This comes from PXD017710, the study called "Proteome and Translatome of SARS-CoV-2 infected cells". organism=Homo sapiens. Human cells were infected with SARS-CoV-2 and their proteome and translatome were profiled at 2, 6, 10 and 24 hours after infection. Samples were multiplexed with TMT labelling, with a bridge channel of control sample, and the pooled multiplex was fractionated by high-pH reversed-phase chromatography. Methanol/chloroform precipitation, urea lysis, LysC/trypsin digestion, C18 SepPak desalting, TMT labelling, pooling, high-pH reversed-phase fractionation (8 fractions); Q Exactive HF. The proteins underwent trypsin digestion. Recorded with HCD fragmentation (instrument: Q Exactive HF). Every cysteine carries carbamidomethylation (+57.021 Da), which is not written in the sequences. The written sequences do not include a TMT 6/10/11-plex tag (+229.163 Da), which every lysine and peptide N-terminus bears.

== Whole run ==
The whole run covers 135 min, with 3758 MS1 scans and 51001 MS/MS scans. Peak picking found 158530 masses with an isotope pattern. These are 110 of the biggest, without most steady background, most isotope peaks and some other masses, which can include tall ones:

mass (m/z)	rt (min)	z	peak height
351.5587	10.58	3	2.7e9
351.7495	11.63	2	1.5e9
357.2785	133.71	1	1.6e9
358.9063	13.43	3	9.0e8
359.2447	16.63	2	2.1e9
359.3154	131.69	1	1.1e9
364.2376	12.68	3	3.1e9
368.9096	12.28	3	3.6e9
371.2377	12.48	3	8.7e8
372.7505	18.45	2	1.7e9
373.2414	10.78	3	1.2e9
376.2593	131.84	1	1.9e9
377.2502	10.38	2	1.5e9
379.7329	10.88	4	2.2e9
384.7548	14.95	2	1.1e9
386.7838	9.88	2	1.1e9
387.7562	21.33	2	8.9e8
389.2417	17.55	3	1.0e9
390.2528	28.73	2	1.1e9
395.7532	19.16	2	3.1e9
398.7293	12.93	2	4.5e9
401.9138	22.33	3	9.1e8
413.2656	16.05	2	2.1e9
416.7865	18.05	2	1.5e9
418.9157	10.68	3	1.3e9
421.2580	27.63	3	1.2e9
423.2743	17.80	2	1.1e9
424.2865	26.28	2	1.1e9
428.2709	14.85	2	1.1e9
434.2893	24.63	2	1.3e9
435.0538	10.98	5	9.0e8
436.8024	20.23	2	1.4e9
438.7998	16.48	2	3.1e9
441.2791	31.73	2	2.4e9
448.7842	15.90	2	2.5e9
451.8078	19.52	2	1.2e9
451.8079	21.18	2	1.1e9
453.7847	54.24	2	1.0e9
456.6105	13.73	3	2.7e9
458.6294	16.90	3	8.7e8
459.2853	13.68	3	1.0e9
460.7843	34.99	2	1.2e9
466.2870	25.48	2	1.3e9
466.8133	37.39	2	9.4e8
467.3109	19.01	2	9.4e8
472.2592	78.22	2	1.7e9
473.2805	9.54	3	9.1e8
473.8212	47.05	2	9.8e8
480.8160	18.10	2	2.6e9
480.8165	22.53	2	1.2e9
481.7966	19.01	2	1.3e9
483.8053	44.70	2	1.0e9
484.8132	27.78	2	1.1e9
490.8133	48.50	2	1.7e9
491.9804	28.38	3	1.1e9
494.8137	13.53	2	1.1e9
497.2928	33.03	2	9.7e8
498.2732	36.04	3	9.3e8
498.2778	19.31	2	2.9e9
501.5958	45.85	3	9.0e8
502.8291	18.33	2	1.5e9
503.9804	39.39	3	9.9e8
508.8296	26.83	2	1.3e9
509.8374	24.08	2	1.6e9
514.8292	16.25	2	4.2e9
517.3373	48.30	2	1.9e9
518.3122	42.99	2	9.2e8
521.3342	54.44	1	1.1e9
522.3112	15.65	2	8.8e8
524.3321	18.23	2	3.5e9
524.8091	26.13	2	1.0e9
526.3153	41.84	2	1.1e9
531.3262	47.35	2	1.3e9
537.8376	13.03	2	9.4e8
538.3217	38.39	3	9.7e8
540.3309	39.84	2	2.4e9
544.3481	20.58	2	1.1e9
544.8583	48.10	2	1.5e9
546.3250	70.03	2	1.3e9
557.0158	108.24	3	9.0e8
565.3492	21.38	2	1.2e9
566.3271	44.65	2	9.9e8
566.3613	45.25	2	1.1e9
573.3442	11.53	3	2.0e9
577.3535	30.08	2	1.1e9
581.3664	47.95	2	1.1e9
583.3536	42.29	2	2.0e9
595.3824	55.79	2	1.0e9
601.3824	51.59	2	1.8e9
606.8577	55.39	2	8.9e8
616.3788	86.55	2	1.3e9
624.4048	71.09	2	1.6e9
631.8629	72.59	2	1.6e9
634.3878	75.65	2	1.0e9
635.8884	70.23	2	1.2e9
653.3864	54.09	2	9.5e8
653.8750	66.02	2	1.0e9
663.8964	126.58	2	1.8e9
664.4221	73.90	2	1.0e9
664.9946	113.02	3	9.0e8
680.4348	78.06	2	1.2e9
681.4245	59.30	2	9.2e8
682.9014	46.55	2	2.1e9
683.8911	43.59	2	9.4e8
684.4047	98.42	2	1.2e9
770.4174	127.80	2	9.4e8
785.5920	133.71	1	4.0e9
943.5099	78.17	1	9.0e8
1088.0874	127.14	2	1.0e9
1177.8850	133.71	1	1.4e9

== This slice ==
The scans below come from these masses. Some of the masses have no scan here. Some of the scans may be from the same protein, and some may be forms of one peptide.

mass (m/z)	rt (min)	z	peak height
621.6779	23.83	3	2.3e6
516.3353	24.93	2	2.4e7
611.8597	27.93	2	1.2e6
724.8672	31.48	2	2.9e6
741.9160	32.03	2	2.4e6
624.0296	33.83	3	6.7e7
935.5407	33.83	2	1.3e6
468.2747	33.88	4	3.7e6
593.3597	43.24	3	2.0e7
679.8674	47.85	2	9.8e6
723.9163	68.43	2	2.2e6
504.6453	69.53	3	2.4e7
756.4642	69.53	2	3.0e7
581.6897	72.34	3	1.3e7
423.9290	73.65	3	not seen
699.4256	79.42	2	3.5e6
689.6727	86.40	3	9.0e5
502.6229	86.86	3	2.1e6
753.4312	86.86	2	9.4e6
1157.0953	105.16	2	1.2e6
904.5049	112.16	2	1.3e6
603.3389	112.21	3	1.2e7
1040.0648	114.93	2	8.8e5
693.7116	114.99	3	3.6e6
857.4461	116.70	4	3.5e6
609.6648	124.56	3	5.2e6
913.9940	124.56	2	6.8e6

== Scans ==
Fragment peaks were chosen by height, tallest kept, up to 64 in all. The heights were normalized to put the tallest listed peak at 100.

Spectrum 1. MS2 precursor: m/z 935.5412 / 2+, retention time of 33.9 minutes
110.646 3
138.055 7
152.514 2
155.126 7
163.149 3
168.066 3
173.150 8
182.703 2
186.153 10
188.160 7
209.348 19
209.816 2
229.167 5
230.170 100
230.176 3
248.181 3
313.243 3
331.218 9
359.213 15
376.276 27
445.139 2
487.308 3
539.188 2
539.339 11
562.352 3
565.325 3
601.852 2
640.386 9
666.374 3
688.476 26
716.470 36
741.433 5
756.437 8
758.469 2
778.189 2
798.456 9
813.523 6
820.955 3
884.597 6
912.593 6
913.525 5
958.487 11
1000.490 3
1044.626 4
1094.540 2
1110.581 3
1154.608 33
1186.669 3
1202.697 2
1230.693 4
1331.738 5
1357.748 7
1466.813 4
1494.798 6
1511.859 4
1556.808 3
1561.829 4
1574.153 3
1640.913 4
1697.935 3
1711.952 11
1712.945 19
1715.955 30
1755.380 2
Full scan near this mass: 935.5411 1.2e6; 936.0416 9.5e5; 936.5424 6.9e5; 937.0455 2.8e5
Match: EKPVCGTTYK
Reliability: high, 99%
Peak assignments:
m/z 230.170: whole tag
m/z 331.218: a(1)
m/z 359.213: b(1)
m/z 376.276: y(1)
m/z 539.339: y(2)
m/z 565.325: b(6)++
m/z 640.386: y(3)
m/z 666.374: b(8)++
m/z 688.476: a(2)
m/z 716.470: b(2)
m/z 741.433: y(4)
m/z 756.437: y(9)++
m/z 798.456: y(5)
m/z 813.523: b(3)
m/z 884.597: a(4)
m/z 912.593: b(4)
m/z 958.487: y(6)
m/z 1154.608: y(8)
m/z 1202.697: a(7)
m/z 1230.693: b(7)
m/z 1331.738: b(8)
m/z 1466.813: a(9)
m/z 1494.798: b(9)
m/z 1511.859: y(9)

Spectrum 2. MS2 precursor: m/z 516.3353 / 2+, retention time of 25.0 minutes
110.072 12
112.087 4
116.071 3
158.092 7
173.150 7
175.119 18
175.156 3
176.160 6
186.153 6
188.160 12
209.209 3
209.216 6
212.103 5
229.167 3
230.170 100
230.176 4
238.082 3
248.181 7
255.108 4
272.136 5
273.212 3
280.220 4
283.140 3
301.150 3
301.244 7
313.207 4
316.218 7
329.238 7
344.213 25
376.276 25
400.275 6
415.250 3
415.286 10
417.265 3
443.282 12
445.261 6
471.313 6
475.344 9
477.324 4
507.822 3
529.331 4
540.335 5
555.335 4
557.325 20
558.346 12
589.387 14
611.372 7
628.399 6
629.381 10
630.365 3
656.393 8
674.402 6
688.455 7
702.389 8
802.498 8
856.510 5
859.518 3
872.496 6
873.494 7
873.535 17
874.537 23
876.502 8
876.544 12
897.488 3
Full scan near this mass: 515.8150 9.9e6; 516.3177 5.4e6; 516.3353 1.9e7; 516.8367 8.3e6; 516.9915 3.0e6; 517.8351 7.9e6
Match: GAGLGAK
Reliability: very low, 35%
Peak assignments:
m/z 230.170: whole tag
m/z 376.276: y(1)
m/z 415.250: b(3)
m/z 507.822: parent-NH3++
m/z 628.399: a(6)
m/z 656.393: b(6)
Looks chimeric with: VAASALNR (2+, m/z 515.82): y(1) 175.119, b(2) 400.275, b(3) 471.313, b(4) 558.346, b(5) 629.381, y(7) 702.389, b(7) 856.510

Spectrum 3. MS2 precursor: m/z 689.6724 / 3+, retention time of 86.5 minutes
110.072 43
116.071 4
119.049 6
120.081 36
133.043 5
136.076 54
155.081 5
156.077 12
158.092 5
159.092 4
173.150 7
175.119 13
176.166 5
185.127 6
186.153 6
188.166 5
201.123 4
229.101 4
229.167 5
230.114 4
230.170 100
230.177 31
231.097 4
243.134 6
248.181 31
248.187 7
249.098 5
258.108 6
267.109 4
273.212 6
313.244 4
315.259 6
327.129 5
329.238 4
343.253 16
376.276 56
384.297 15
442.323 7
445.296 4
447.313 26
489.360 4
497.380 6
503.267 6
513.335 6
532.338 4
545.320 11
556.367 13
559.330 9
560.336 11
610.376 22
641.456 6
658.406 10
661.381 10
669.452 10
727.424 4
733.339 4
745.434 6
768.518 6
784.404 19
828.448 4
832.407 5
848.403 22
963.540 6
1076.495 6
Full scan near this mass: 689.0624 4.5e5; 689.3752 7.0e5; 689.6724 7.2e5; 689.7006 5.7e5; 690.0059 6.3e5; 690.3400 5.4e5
Match: LM[+15.9949]NEDPMYSMYAK
Reliability: fairly high, 90%
Could also be: LMNEDPM[+15.9949]YSMYAK, very low, 10%
Peak assignments (best match):
m/z 136.076: Imm-Y
m/z 230.170: whole tag
m/z 315.259: a(1)
m/z 343.253: b(1)
m/z 376.276: y(1)
m/z 447.313: y(2)
m/z 610.376: y(3)
m/z 784.404: b(5)-CH4SO
m/z 828.448: y(5)
m/z 848.403: b(5)
m/z 1076.495: b(7)

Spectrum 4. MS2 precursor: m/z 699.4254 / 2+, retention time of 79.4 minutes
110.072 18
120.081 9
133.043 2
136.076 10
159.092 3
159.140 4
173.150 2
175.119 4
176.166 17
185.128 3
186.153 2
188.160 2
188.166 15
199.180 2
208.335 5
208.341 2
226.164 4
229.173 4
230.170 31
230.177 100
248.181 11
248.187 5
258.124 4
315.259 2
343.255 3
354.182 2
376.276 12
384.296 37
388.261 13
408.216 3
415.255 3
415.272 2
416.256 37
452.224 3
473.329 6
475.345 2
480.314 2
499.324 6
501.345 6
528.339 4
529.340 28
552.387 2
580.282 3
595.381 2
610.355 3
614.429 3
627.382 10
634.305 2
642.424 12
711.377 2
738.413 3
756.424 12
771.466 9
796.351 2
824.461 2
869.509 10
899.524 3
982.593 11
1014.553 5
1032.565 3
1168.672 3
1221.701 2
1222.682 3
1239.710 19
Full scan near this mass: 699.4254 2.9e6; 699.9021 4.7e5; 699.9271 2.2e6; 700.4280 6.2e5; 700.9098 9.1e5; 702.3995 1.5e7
Match: unassigned

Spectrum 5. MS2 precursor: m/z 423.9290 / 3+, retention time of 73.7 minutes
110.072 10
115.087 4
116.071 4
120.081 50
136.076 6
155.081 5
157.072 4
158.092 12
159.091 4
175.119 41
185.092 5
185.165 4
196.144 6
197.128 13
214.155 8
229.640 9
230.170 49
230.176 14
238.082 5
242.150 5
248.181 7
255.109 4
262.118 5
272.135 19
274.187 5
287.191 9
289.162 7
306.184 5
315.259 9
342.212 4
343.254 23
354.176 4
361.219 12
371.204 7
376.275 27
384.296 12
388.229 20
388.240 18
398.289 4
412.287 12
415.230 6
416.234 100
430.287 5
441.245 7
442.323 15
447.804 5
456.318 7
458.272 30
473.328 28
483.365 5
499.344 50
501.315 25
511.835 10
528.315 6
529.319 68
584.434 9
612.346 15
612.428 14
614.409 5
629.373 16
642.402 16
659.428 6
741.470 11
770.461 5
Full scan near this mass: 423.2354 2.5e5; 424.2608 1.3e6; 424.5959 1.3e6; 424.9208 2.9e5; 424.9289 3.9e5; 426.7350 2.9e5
Match: LVGLEAPSVR
Reliability: high, 99%
Peak assignments:
m/z 158.092: y(1)-NH3
m/z 175.119: y(1)
m/z 229.640: y(4)++
m/z 230.170: whole tag
m/z 274.187: y(2)
m/z 315.259: a(1)
m/z 343.254: b(1)
m/z 361.219: y(3)
m/z 441.245: y(4)-NH3
m/z 442.323: b(2)
m/z 458.272: y(4)
m/z 499.344: b(3)
m/z 584.434: a(4)
m/z 612.428: b(4)
m/z 741.470: b(5)

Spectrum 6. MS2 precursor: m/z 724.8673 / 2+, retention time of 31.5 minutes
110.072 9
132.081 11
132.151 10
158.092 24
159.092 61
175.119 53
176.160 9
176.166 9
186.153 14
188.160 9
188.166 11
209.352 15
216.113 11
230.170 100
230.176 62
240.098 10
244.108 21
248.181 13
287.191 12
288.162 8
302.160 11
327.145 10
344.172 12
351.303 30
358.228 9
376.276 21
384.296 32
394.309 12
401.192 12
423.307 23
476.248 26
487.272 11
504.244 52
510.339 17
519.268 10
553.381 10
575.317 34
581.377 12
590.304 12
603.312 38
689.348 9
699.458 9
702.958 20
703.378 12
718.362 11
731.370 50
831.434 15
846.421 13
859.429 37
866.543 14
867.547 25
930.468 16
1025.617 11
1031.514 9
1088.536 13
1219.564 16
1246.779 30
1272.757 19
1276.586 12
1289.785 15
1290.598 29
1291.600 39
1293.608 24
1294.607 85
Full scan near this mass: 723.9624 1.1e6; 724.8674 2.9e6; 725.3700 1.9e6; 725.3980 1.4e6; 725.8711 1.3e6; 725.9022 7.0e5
Match: GGCVQQATGWR
Reliability: high, 99%
Peak assignments:
m/z 158.092: y(1)-NH3
m/z 159.092: Imm-W
m/z 175.119: y(1)
m/z 230.170: whole tag
m/z 287.191: b(1)
m/z 344.172: y(2)-NH3
m/z 401.192: y(3)-NH3
m/z 476.248: a(3)
m/z 504.244: b(3)
m/z 519.268: y(4)
m/z 575.317: a(4)
m/z 590.304: y(5)
m/z 603.312: b(4)
m/z 703.378: a(5)
m/z 718.362: y(6)
m/z 731.370: b(5)
m/z 831.434: a(6)
m/z 846.421: y(7)
m/z 859.429: b(6)
m/z 930.468: b(7)
m/z 1031.514: b(8)
m/z 1088.536: b(9)

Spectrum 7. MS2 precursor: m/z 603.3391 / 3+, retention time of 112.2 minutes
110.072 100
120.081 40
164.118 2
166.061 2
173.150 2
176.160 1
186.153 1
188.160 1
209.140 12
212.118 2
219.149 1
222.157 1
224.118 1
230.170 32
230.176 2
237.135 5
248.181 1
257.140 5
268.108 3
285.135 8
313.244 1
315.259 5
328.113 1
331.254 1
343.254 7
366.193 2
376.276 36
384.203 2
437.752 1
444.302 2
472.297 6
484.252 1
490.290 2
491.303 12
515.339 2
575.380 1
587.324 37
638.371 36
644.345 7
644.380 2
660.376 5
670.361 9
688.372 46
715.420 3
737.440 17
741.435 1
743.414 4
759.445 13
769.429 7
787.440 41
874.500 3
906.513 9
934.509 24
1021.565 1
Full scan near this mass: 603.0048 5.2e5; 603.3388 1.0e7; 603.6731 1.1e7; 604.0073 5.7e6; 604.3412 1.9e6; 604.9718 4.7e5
Match: IEDTVFHVFDK
Reliability: high, 99%
Peak assignments:
m/z 110.072: Imm-H
m/z 120.081: Imm-F
m/z 209.140: internal-HV-CO
m/z 230.170: whole tag
m/z 237.135: internal-HV
m/z 257.140: internal-FH-CO
m/z 285.135: internal-FH
m/z 315.259: a(1)
m/z 343.254: b(1)
m/z 376.276: y(1)
m/z 384.203: internal-VFH
m/z 437.752: y(5)++
m/z 444.302: a(2)
m/z 472.297: b(2)
m/z 491.303: y(2)
m/z 587.324: b(3)
m/z 638.371: y(3)
m/z 660.376: a(4)
m/z 670.361: b(4)-H2O
m/z 688.372: b(4)
m/z 737.440: y(4)
m/z 759.445: a(5)
m/z 769.429: b(5)-H2O
m/z 787.440: b(5)
m/z 874.500: y(5)
m/z 906.513: a(6)
m/z 934.509: b(6)
m/z 1021.565: y(6)

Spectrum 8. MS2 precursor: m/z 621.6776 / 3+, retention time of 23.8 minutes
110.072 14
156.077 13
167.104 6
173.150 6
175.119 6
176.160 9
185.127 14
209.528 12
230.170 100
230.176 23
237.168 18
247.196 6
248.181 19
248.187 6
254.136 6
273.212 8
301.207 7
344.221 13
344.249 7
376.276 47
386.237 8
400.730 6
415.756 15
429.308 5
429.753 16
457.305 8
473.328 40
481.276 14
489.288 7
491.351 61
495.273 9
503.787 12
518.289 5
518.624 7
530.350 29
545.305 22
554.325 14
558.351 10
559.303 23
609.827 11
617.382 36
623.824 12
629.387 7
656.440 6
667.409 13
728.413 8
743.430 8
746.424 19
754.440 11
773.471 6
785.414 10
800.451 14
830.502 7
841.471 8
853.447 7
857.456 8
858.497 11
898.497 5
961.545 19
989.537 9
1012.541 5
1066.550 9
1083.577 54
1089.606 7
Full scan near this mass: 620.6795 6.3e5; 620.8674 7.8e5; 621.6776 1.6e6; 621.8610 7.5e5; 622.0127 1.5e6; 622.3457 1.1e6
Match: RQGISSMQESGPK
Reliability: high, 99%
Peak assignments:
m/z 230.170: whole tag
m/z 237.168: y(2)++
m/z 376.276: y(1)
m/z 386.237: b(5)++
m/z 429.753: b(6)++
m/z 473.328: y(2)
m/z 495.273: b(7)++
m/z 530.350: y(3)
m/z 554.325: b(3)-NH3
m/z 559.303: b(8)++
m/z 617.382: y(4)
m/z 623.824: b(9)++
m/z 667.409: b(4)-NH3
m/z 728.413: y(5)-H2O
m/z 746.424: y(5)
m/z 754.440: b(5)-NH3
m/z 830.502: a(6)
m/z 841.471: b(6)-NH3
m/z 857.456: y(6)-NH3
m/z 858.497: b(6)
m/z 961.545: a(7)
m/z 989.537: b(7)

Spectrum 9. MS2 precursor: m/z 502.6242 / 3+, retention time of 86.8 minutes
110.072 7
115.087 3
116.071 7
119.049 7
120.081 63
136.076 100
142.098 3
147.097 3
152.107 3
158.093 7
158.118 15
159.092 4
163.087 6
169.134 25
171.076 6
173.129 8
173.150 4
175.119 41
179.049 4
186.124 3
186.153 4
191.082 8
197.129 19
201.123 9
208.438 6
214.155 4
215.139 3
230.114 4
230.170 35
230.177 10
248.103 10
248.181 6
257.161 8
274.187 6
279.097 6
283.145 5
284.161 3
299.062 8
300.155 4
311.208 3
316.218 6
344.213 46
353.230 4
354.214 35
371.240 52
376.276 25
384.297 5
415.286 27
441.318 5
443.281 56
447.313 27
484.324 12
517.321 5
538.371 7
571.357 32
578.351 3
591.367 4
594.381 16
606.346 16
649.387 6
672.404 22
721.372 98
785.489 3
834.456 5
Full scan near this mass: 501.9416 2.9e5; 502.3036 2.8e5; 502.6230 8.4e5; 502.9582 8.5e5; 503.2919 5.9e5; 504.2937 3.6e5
Match: NVYDLTSIPVR
Reliability: high, 99%
Peak assignments:
m/z 136.076: Imm-Y
m/z 158.093: y(1)-NH3
m/z 169.134: internal-PV-CO
m/z 173.129: internal-SI-CO
m/z 175.119: y(1)
m/z 186.124: y(3)++
m/z 197.129: internal-PV
m/z 201.123: internal-SI
m/z 215.139: internal-LT
m/z 230.170: whole tag
m/z 257.161: y(2)-NH3
m/z 274.187: y(2)
m/z 279.097: internal-YD
m/z 316.218: a(1)
m/z 344.213: b(1)
m/z 353.230: y(3)-H2O
m/z 354.214: y(3)-NH3
m/z 371.240: y(3)
m/z 415.286: a(2)
m/z 443.281: b(2)
m/z 484.324: y(4)
m/z 571.357: y(5)
m/z 578.351: a(3)
m/z 606.346: b(3)
m/z 672.404: y(6)
m/z 721.372: b(4)
m/z 785.489: y(7)
m/z 834.456: b(5)

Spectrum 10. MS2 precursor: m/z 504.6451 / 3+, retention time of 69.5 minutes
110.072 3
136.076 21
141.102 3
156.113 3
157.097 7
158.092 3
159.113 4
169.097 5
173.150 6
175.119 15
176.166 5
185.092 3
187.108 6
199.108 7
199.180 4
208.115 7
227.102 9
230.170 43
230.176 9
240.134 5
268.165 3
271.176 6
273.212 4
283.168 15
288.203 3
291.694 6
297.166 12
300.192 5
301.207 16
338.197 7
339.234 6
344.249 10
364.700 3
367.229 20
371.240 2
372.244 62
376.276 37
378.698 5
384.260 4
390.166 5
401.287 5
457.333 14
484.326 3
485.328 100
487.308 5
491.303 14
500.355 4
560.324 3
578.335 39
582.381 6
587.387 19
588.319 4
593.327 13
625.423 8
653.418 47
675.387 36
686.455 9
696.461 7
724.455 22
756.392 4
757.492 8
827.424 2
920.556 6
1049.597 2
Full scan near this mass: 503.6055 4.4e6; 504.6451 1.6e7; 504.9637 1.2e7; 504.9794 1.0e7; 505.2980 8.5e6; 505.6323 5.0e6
Match: AAIPAALPSDK
Reliability: high, 99%
Peak assignments:
m/z 141.102: internal-PA-CO
m/z 157.097: internal-PS-CO
m/z 169.097: internal-PA
m/z 185.092: internal-PS
m/z 230.170: whole tag
m/z 240.134: internal-PAA
m/z 273.212: a(1)
m/z 301.207: b(1)
m/z 338.197: y(4)++
m/z 344.249: a(2)
m/z 372.244: b(2)
m/z 376.276: y(1)
m/z 457.333: a(3)
m/z 485.328: b(3)
m/z 491.303: y(2)
m/z 560.324: y(3)-H2O
m/z 578.335: y(3)
m/z 582.381: b(4)
m/z 625.423: a(5)
m/z 653.418: b(5)
m/z 675.387: y(4)
m/z 696.461: a(6)
m/z 724.455: b(6)
Looks chimeric with: HPEYAVSVLLR (3+, m/z 504.96): y(1) 175.119, y(2) 288.203, y(3) 401.287, y(4) 500.355, y(5) 587.387, b(3) 593.327, y(6) 686.455, b(4) 756.392, y(7) 757.492, b(5) 827.424, y(8) 920.556, y(9) 1049.597

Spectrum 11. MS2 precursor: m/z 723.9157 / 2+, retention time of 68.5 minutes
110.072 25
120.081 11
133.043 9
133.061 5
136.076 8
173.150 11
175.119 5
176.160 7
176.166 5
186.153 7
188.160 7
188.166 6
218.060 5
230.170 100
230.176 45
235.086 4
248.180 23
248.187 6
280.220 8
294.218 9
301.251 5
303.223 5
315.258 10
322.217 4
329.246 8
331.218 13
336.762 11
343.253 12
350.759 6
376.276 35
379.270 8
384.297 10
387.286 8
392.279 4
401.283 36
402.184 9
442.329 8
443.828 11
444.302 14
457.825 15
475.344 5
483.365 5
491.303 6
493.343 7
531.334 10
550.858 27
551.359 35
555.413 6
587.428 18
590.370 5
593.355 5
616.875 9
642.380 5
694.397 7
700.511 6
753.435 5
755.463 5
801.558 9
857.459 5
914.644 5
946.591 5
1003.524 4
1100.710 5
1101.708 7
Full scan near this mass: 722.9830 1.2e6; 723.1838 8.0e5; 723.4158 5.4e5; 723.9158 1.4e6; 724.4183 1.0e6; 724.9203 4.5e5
Match: TLSYYVDK
Reliability: high, 99%
Peak assignments:
m/z 136.076: Imm-Y
m/z 230.170: whole tag
m/z 303.223: a(1)
m/z 331.218: b(1)
m/z 376.276: y(1)
m/z 444.302: b(2)
m/z 491.303: y(2)
m/z 531.334: b(3)
m/z 590.370: y(3)
m/z 694.397: b(4)
m/z 753.435: y(4)
m/z 857.459: b(5)
m/z 1003.524: y(6)

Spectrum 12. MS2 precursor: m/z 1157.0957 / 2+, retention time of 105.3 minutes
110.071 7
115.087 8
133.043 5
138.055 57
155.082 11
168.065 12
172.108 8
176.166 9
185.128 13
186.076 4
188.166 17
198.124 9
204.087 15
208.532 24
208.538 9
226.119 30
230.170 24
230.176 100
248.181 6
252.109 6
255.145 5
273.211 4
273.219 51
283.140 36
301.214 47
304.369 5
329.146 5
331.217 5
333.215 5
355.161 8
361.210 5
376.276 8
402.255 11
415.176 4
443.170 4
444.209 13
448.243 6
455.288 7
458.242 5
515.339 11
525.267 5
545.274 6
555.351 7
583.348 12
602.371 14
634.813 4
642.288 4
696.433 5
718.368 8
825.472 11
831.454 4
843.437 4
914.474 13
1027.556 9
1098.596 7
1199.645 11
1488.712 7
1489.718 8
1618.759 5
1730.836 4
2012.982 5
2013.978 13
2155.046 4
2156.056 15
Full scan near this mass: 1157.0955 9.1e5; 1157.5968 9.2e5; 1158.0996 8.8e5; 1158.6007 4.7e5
Match: none found

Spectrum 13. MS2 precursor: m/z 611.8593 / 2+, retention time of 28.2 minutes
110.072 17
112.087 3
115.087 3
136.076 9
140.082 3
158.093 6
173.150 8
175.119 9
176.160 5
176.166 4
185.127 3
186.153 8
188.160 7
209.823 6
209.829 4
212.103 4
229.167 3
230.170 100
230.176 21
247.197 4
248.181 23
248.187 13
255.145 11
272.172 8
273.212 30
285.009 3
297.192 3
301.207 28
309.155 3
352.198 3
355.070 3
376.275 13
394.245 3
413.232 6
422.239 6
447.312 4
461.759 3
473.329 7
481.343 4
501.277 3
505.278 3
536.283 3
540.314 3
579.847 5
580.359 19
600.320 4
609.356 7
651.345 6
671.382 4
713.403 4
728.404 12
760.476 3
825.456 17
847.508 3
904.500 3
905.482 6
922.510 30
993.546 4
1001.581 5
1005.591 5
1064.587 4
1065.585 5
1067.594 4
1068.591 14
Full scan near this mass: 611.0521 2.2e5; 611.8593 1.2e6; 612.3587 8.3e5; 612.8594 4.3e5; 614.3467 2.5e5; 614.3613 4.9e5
Match: APPGGLTQPR
Reliability: high, 99%
Peak assignments:
m/z 112.087: Imm-R-NH3
m/z 158.093: y(1)-NH3
m/z 175.119: y(1)
m/z 212.103: internal-PGG
m/z 230.170: whole tag
m/z 255.145: y(2)-NH3
m/z 272.172: y(2)
m/z 273.212: a(1)
m/z 301.207: b(1)
m/z 309.155: internal-PPGG
m/z 413.232: y(8)++
m/z 422.239: internal-PPGGL
m/z 461.759: y(9)++
m/z 501.277: y(4)
m/z 609.356: b(5)
m/z 671.382: y(6)
m/z 728.404: y(7)
m/z 825.456: y(8)
m/z 904.500: y(9)-H2O
m/z 905.482: y(9)-NH3
m/z 922.510: y(9)

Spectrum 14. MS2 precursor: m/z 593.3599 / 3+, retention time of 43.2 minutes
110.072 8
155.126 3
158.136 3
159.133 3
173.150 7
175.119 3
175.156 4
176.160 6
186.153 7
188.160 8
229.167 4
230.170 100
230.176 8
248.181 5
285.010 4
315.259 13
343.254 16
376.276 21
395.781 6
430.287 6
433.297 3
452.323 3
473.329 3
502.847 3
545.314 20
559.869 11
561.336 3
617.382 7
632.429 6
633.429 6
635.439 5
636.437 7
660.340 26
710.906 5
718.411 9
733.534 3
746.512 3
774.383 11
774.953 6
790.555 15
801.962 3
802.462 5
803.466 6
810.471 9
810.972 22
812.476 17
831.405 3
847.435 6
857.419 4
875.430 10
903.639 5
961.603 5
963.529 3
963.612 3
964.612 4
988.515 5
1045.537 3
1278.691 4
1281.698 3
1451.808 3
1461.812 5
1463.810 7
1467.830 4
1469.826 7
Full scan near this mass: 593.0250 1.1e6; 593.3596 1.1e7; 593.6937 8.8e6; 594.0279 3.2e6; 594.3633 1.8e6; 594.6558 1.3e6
Match: not identified

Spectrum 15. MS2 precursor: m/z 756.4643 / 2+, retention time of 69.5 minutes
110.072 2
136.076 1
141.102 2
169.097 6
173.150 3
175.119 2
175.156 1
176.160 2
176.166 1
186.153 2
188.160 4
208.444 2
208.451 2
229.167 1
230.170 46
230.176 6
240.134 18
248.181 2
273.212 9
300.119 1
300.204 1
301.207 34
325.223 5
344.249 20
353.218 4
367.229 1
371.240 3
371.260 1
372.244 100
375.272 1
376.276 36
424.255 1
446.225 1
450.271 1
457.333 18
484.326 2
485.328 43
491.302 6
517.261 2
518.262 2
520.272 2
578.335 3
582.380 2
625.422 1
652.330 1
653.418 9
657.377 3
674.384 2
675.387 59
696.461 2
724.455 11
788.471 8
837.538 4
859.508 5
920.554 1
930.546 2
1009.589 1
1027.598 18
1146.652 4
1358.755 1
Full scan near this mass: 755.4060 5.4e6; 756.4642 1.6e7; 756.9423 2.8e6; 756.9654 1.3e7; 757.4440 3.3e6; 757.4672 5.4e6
Same neutral mass as scan 10, in a different charge state and at about the same time. Shared peaks include scan 10's b(3), b(4), b(5), b(6), y(1), y(2), y(3) and y(4).
Match: AAIPAALPSDK
Reliability: high, 99%
Peak assignments:
m/z 141.102: internal-PA-CO
m/z 169.097: internal-PA
m/z 230.170: whole tag
m/z 240.134: internal-PAA
m/z 273.212: a(1)
m/z 300.119: internal-PSD
m/z 301.207: b(1)
m/z 344.249: a(2)
m/z 353.218: internal-AIPA
m/z 372.244: b(2)
m/z 376.276: y(1)
m/z 450.271: internal-PAALP
m/z 457.333: a(3)
m/z 485.328: b(3)
m/z 491.302: y(2)
m/z 578.335: y(3)
m/z 582.380: b(4)
m/z 625.422: a(5)
m/z 653.418: b(5)
m/z 657.377: y(4)-H2O
m/z 675.387: y(4)
m/z 696.461: a(6)
m/z 724.455: b(6)
m/z 788.471: y(5)
m/z 837.538: b(7)
m/z 859.508: y(6)
m/z 930.546: y(7)
m/z 1009.589: y(8)-H2O
m/z 1027.598: y(8)

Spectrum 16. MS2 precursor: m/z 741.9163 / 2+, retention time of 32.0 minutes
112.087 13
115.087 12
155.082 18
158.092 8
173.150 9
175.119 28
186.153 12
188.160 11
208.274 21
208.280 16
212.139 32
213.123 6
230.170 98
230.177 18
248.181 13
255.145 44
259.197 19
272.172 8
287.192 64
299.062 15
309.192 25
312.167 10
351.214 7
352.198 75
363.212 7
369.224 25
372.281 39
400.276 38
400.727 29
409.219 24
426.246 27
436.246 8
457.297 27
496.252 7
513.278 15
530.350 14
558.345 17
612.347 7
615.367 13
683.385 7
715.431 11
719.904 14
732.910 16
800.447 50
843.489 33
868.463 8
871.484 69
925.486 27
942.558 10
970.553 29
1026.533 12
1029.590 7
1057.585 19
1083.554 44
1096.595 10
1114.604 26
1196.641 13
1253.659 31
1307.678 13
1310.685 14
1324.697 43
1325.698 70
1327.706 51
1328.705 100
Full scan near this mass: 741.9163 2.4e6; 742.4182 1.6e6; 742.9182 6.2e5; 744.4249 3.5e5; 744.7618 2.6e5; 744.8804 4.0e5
Match: GLGTGQGAVSGPPR
Reliability: high, 99%
Peak assignments:
m/z 112.087: Imm-R-NH3
m/z 155.082: internal-GP
m/z 158.092: y(1)-NH3
m/z 175.119: y(1)
m/z 230.170: whole tag
m/z 255.145: y(2)-NH3
m/z 259.197: a(1)
m/z 272.172: y(2)
m/z 287.192: b(1)
m/z 351.214: y(3)-H2O
m/z 352.198: y(3)-NH3
m/z 369.224: y(3)
m/z 372.281: a(2)
m/z 400.276: b(2)
m/z 409.219: y(4)-NH3
m/z 426.246: y(4)
m/z 457.297: b(3)
m/z 496.252: y(5)-NH3
m/z 513.278: y(5)
m/z 530.350: a(4)
m/z 558.345: b(4)
m/z 612.347: y(6)
m/z 615.367: b(5)
m/z 683.385: y(7)
m/z 732.910: parent-H2O++
m/z 800.447: b(7)
m/z 843.489: a(8)
m/z 868.463: y(9)
m/z 871.484: b(8)
m/z 925.486: y(10)
m/z 942.558: a(9)
m/z 970.553: b(9)
m/z 1026.533: y(11)
m/z 1029.590: a(10)
m/z 1057.585: b(10)
m/z 1083.554: y(12)
m/z 1096.595: b(11)-H2O
m/z 1114.604: b(11)
m/z 1196.641: y(13)

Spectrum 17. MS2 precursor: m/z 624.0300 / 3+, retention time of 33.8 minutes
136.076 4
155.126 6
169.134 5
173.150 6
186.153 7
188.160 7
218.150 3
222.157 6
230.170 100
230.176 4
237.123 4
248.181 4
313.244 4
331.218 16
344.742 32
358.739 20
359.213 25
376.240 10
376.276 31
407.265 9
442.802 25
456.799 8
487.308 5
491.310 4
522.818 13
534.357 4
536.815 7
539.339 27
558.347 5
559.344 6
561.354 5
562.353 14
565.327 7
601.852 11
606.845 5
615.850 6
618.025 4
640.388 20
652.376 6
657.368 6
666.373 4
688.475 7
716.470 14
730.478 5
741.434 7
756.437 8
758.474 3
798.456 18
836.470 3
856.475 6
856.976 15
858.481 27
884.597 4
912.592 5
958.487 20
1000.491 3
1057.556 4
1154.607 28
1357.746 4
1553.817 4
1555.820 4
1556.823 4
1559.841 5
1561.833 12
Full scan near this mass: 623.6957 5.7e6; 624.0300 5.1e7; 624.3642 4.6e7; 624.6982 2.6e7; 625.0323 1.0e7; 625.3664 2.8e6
The same neutral mass as scan 1, in a different charge state and at about the same time. Recurring here: scan 1's y(1), y(2), y(3), y(4), y(5), y(6), y(8) and y(9)++.
Match: EKPVCGTTYK
Reliability: high, 99%
Peak assignments:
m/z 136.076: Imm-Y
m/z 230.170: whole tag
m/z 331.218: a(1)
m/z 358.739: b(2)++
m/z 359.213: b(1)
m/z 376.276: y(1)
m/z 407.265: b(3)++
m/z 456.799: b(4)++
m/z 536.815: b(5)++
m/z 539.339: y(2)
m/z 565.327: b(6)++
m/z 606.845: b(7)-H2O++
m/z 615.850: b(7)++
m/z 618.025: parent-H2O+++
m/z 640.388: y(3)
m/z 657.368: b(8)-H2O++
m/z 666.373: b(8)++
m/z 688.475: a(2)
m/z 716.470: b(2)
m/z 741.434: y(4)
m/z 756.437: y(9)++
m/z 798.456: y(5)
m/z 884.597: a(4)
m/z 912.592: b(4)
m/z 958.487: y(6)
m/z 1057.556: y(7)
m/z 1154.607: y(8)

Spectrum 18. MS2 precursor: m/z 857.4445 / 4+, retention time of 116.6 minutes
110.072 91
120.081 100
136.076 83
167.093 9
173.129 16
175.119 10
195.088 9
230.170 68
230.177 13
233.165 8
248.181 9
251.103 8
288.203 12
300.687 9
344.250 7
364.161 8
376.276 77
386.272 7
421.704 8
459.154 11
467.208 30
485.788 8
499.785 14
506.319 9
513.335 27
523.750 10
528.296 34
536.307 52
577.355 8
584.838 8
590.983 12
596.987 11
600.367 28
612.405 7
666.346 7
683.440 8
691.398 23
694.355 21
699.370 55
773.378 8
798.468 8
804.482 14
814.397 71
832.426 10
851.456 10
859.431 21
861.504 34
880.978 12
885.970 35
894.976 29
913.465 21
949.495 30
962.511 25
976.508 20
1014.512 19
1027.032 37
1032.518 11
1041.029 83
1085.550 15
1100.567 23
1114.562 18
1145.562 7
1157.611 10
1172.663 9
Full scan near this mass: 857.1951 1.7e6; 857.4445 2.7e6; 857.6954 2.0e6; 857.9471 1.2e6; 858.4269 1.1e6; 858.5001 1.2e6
Match: RVDAYDRPELSLGSYEFLATVDYCK at M+1
Reliability: high, 99%
Peak assignments:
m/z 120.081: Imm-F
m/z 136.076: Imm-Y
m/z 230.170: whole tag
m/z 251.103: internal-SY
m/z 300.687: b(3)++
m/z 376.276: y(1)
m/z 386.272: b(1)
m/z 536.307: y(2)
m/z 596.987: b(14)+++
m/z 600.367: b(3)
m/z 666.346: b(9)++
m/z 694.355: b(16)+++
m/z 699.370: y(3)
m/z 814.397: y(4)
m/z 851.456: b(13)++
m/z 885.970: b(14)-H2O++
m/z 894.976: b(14)++
m/z 913.465: y(5)
m/z 949.495: b(6)
m/z 976.508: b(15)++
m/z 1014.512: y(6)
m/z 1032.518: b(16)-NH3++
m/z 1041.029: b(16)++
m/z 1085.550: y(7)
m/z 1114.562: b(17)++

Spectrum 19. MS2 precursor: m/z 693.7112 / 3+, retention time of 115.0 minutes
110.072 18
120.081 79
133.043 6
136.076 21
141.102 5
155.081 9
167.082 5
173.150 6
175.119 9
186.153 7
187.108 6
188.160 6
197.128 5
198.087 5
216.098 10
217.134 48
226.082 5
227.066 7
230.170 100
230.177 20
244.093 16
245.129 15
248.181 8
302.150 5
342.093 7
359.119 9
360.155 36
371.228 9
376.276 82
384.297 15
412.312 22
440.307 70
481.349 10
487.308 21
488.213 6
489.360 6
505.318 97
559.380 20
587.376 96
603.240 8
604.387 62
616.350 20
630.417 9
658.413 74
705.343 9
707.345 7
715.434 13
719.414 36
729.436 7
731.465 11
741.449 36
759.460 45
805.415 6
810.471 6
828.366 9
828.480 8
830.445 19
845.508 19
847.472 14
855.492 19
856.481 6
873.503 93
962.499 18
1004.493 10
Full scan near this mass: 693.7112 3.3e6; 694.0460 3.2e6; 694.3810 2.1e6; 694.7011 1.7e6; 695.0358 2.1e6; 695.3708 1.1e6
Match: PLFATNPFDQDVEK
Reliability: high, 99%
Peak assignments:
m/z 120.081: Imm-F
m/z 198.087: internal-TN-H2O
m/z 216.098: internal-TN
m/z 217.134: internal-PF-CO
m/z 230.170: whole tag
m/z 244.093: internal-DQ
m/z 245.129: internal-PF
m/z 359.119: internal-DQD
m/z 360.155: internal-PFD
m/z 376.276: y(1)
m/z 412.312: a(2)
m/z 440.307: b(2)
m/z 487.308: y(2)-H2O
m/z 488.213: internal-PFDQ
m/z 505.318: y(2)
m/z 559.380: a(3)
m/z 587.376: b(3)
m/z 603.240: internal-PFDQD
m/z 604.387: y(3)
m/z 630.417: a(4)
m/z 658.413: b(4)
m/z 719.414: y(4)
m/z 731.465: a(5)
m/z 741.449: b(5)-H2O
m/z 759.460: b(5)
m/z 830.445: y(5)-NH3
m/z 845.508: a(6)
m/z 847.472: y(5)
m/z 855.492: b(6)-H2O
m/z 856.481: b(6)-NH3
m/z 873.503: b(6)
m/z 962.499: y(6)

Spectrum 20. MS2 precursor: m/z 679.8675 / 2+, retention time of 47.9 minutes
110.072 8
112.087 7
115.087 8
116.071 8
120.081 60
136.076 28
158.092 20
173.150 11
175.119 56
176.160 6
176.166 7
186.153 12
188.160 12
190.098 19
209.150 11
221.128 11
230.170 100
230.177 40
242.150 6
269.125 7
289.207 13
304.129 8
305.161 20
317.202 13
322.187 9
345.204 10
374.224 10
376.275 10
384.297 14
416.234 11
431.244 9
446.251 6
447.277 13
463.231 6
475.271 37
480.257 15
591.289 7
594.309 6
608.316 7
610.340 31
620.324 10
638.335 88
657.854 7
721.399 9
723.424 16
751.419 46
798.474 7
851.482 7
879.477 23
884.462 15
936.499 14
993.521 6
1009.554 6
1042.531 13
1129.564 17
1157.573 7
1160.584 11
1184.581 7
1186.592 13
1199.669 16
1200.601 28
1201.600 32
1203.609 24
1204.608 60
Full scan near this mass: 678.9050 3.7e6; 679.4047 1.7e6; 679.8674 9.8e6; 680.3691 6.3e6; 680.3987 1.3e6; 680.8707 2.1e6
Match: SGTYLQGTFR
Reliability: high, 99%
Peak assignments:
m/z 112.087: Imm-R-NH3
m/z 120.081: Imm-F
m/z 136.076: Imm-Y
m/z 158.092: y(1)-NH3
m/z 175.119: y(1)
m/z 230.170: whole tag
m/z 242.150: internal-LQ
m/z 289.207: a(1)
m/z 305.161: y(2)-NH3
m/z 317.202: b(1)
m/z 322.187: y(2)
m/z 374.224: b(2)
m/z 447.277: a(3)
m/z 463.231: y(4)-NH3
m/z 475.271: b(3)
m/z 480.257: y(4)
m/z 591.289: y(5)-NH3
m/z 608.316: y(5)
m/z 610.340: a(4)
m/z 620.324: b(4)-H2O
m/z 638.335: b(4)
m/z 721.399: y(6)
m/z 723.424: a(5)
m/z 751.419: b(5)
m/z 851.482: a(6)
m/z 879.477: b(6)
m/z 884.462: y(7)
m/z 936.499: b(7)
m/z 1042.531: y(9)

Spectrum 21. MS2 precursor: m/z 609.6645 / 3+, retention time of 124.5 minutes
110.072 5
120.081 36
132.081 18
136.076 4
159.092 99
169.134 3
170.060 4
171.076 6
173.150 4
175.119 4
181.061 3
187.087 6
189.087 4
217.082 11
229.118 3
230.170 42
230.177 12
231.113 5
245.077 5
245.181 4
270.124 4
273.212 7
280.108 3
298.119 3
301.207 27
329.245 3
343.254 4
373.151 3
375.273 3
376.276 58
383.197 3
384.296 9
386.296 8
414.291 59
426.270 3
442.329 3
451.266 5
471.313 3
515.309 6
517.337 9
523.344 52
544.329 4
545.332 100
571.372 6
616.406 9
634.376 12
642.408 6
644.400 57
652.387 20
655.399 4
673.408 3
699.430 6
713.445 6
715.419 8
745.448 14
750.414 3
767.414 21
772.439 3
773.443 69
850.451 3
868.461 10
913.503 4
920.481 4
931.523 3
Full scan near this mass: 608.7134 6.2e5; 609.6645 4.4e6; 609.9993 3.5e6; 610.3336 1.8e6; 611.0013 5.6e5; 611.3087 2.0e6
Match: ALMVEWTDEFK
Reliability: high, 99%
Peak assignments:
m/z 120.081: Imm-F
m/z 159.092: Imm-W
m/z 189.087: internal-TD-CO
m/z 217.082: internal-TD
m/z 229.118: internal-VE
m/z 230.170: whole tag
m/z 245.077: internal-DE
m/z 273.212: a(1)
m/z 301.207: b(1)
m/z 376.276: y(1)
m/z 386.296: a(2)
m/z 414.291: b(2)
m/z 517.337: a(3)
m/z 523.344: y(2)
m/z 545.332: b(3)
m/z 616.406: a(4)
m/z 634.376: y(3)-H2O
m/z 644.400: b(4)
m/z 652.387: y(3)
m/z 745.448: a(5)
m/z 767.414: y(4)
m/z 773.443: b(5)
m/z 850.451: y(5)-H2O
m/z 868.461: y(5)

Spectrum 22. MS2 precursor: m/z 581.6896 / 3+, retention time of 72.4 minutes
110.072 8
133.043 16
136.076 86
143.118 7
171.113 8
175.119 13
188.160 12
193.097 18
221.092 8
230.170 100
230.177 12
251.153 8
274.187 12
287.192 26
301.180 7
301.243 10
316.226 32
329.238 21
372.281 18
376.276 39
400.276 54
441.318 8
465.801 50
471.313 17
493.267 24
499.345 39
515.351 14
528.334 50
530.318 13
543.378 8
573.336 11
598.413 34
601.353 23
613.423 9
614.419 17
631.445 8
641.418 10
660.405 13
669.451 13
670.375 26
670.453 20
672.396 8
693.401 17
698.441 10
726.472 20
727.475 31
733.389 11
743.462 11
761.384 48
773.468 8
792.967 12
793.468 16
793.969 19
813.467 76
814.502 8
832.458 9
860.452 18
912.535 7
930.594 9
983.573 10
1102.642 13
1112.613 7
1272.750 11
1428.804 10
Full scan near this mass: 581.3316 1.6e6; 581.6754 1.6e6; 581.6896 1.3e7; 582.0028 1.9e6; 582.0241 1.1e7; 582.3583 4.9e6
Match: GLAGLGDVAEVRK
Reliability: high, 99%
Peak assignments:
m/z 230.170: whole tag
m/z 287.192: b(1)
m/z 316.226: y(3)++
m/z 372.281: a(2)
m/z 376.276: y(1)
m/z 400.276: b(2)
m/z 465.801: y(6)++
m/z 471.313: b(3)
m/z 515.351: y(2)-NH3
m/z 528.334: b(4)
m/z 613.423: a(5)
m/z 614.419: y(3)-NH3
m/z 631.445: y(3)
m/z 641.418: b(5)
m/z 672.396: y(11)++
m/z 698.441: b(6)
m/z 743.462: y(4)-NH3
m/z 813.467: b(7)
m/z 814.502: y(5)-NH3
m/z 912.535: b(8)
m/z 930.594: y(6)
m/z 983.573: b(9)
m/z 1102.642: y(8)
m/z 1112.613: b(10)
m/z 1272.750: y(10)

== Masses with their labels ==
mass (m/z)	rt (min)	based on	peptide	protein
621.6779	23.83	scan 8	RQGISSMQESGPK	GTF2E2
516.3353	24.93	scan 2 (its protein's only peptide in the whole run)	GAGLGAK (only a guess)	RBM5, if the peptide is right (rests on one peptide)
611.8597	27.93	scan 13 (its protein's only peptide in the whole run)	APPGGLTQPR	RFX5 (rests on one peptide)
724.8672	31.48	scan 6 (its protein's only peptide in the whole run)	GGCVQQATGWR	RBM6 (rests on one peptide)
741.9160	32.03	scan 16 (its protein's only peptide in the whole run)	GLGTGQGAVSGPPR	MEN1 (rests on one peptide)
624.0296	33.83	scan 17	EKPVCGTTYK	CAPRIN1
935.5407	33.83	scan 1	EKPVCGTTYK	CAPRIN1
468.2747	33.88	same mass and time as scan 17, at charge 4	EKPVCGTTYK	CAPRIN1
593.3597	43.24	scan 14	unknown	-
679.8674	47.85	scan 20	SGTYLQGTFR	DIS3
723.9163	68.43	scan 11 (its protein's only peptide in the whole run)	TLSYYVDK	PHLDB1 (rests on one peptide)
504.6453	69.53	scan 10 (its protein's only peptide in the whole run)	AAIPAALPSDK	CYP27A1 (rests on one peptide)
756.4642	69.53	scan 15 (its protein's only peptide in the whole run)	AAIPAALPSDK	CYP27A1 (rests on one peptide)
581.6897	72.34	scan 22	GLAGLGDVAEVRK	PYGB
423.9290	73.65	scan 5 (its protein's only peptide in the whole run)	LVGLEAPSVR	RDH13 (rests on one peptide)
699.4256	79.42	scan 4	unknown	-
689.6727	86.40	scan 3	LM[+15.9949]NEDPMYSMYAK (site uncertain)	STAM
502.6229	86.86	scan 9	NVYDLTSIPVR	FAF1
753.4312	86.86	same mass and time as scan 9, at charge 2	NVYDLTSIPVR	FAF1
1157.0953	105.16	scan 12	unknown	-
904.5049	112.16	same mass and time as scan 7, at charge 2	IEDTVFHVFDK	DIS3
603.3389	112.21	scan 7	IEDTVFHVFDK	DIS3
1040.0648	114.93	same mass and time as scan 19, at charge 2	PLFATNPFDQDVEK	STAM
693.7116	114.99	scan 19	PLFATNPFDQDVEK	STAM
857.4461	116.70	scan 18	RVDAYDRPELSLGSYEFLATVDYCK at M+1	SEC24C
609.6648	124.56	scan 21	ALMVEWTDEFK	STAM
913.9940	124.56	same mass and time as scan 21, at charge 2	ALMVEWTDEFK	STAM

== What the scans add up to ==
- Scans 3, 19 and 21: 3 peptides of Signal transducing adapter molecule 1 (STAM, Q92783). These scans cover residues 2-15, 110-120 and 374-386 of its 540 residues.
- Scans 7 and 20: 2 peptides of Exosome complex exonuclease RRP44 (DIS3, Q9Y2L1). These scans cover residues 243-252 and 896-906 of its 958 residues.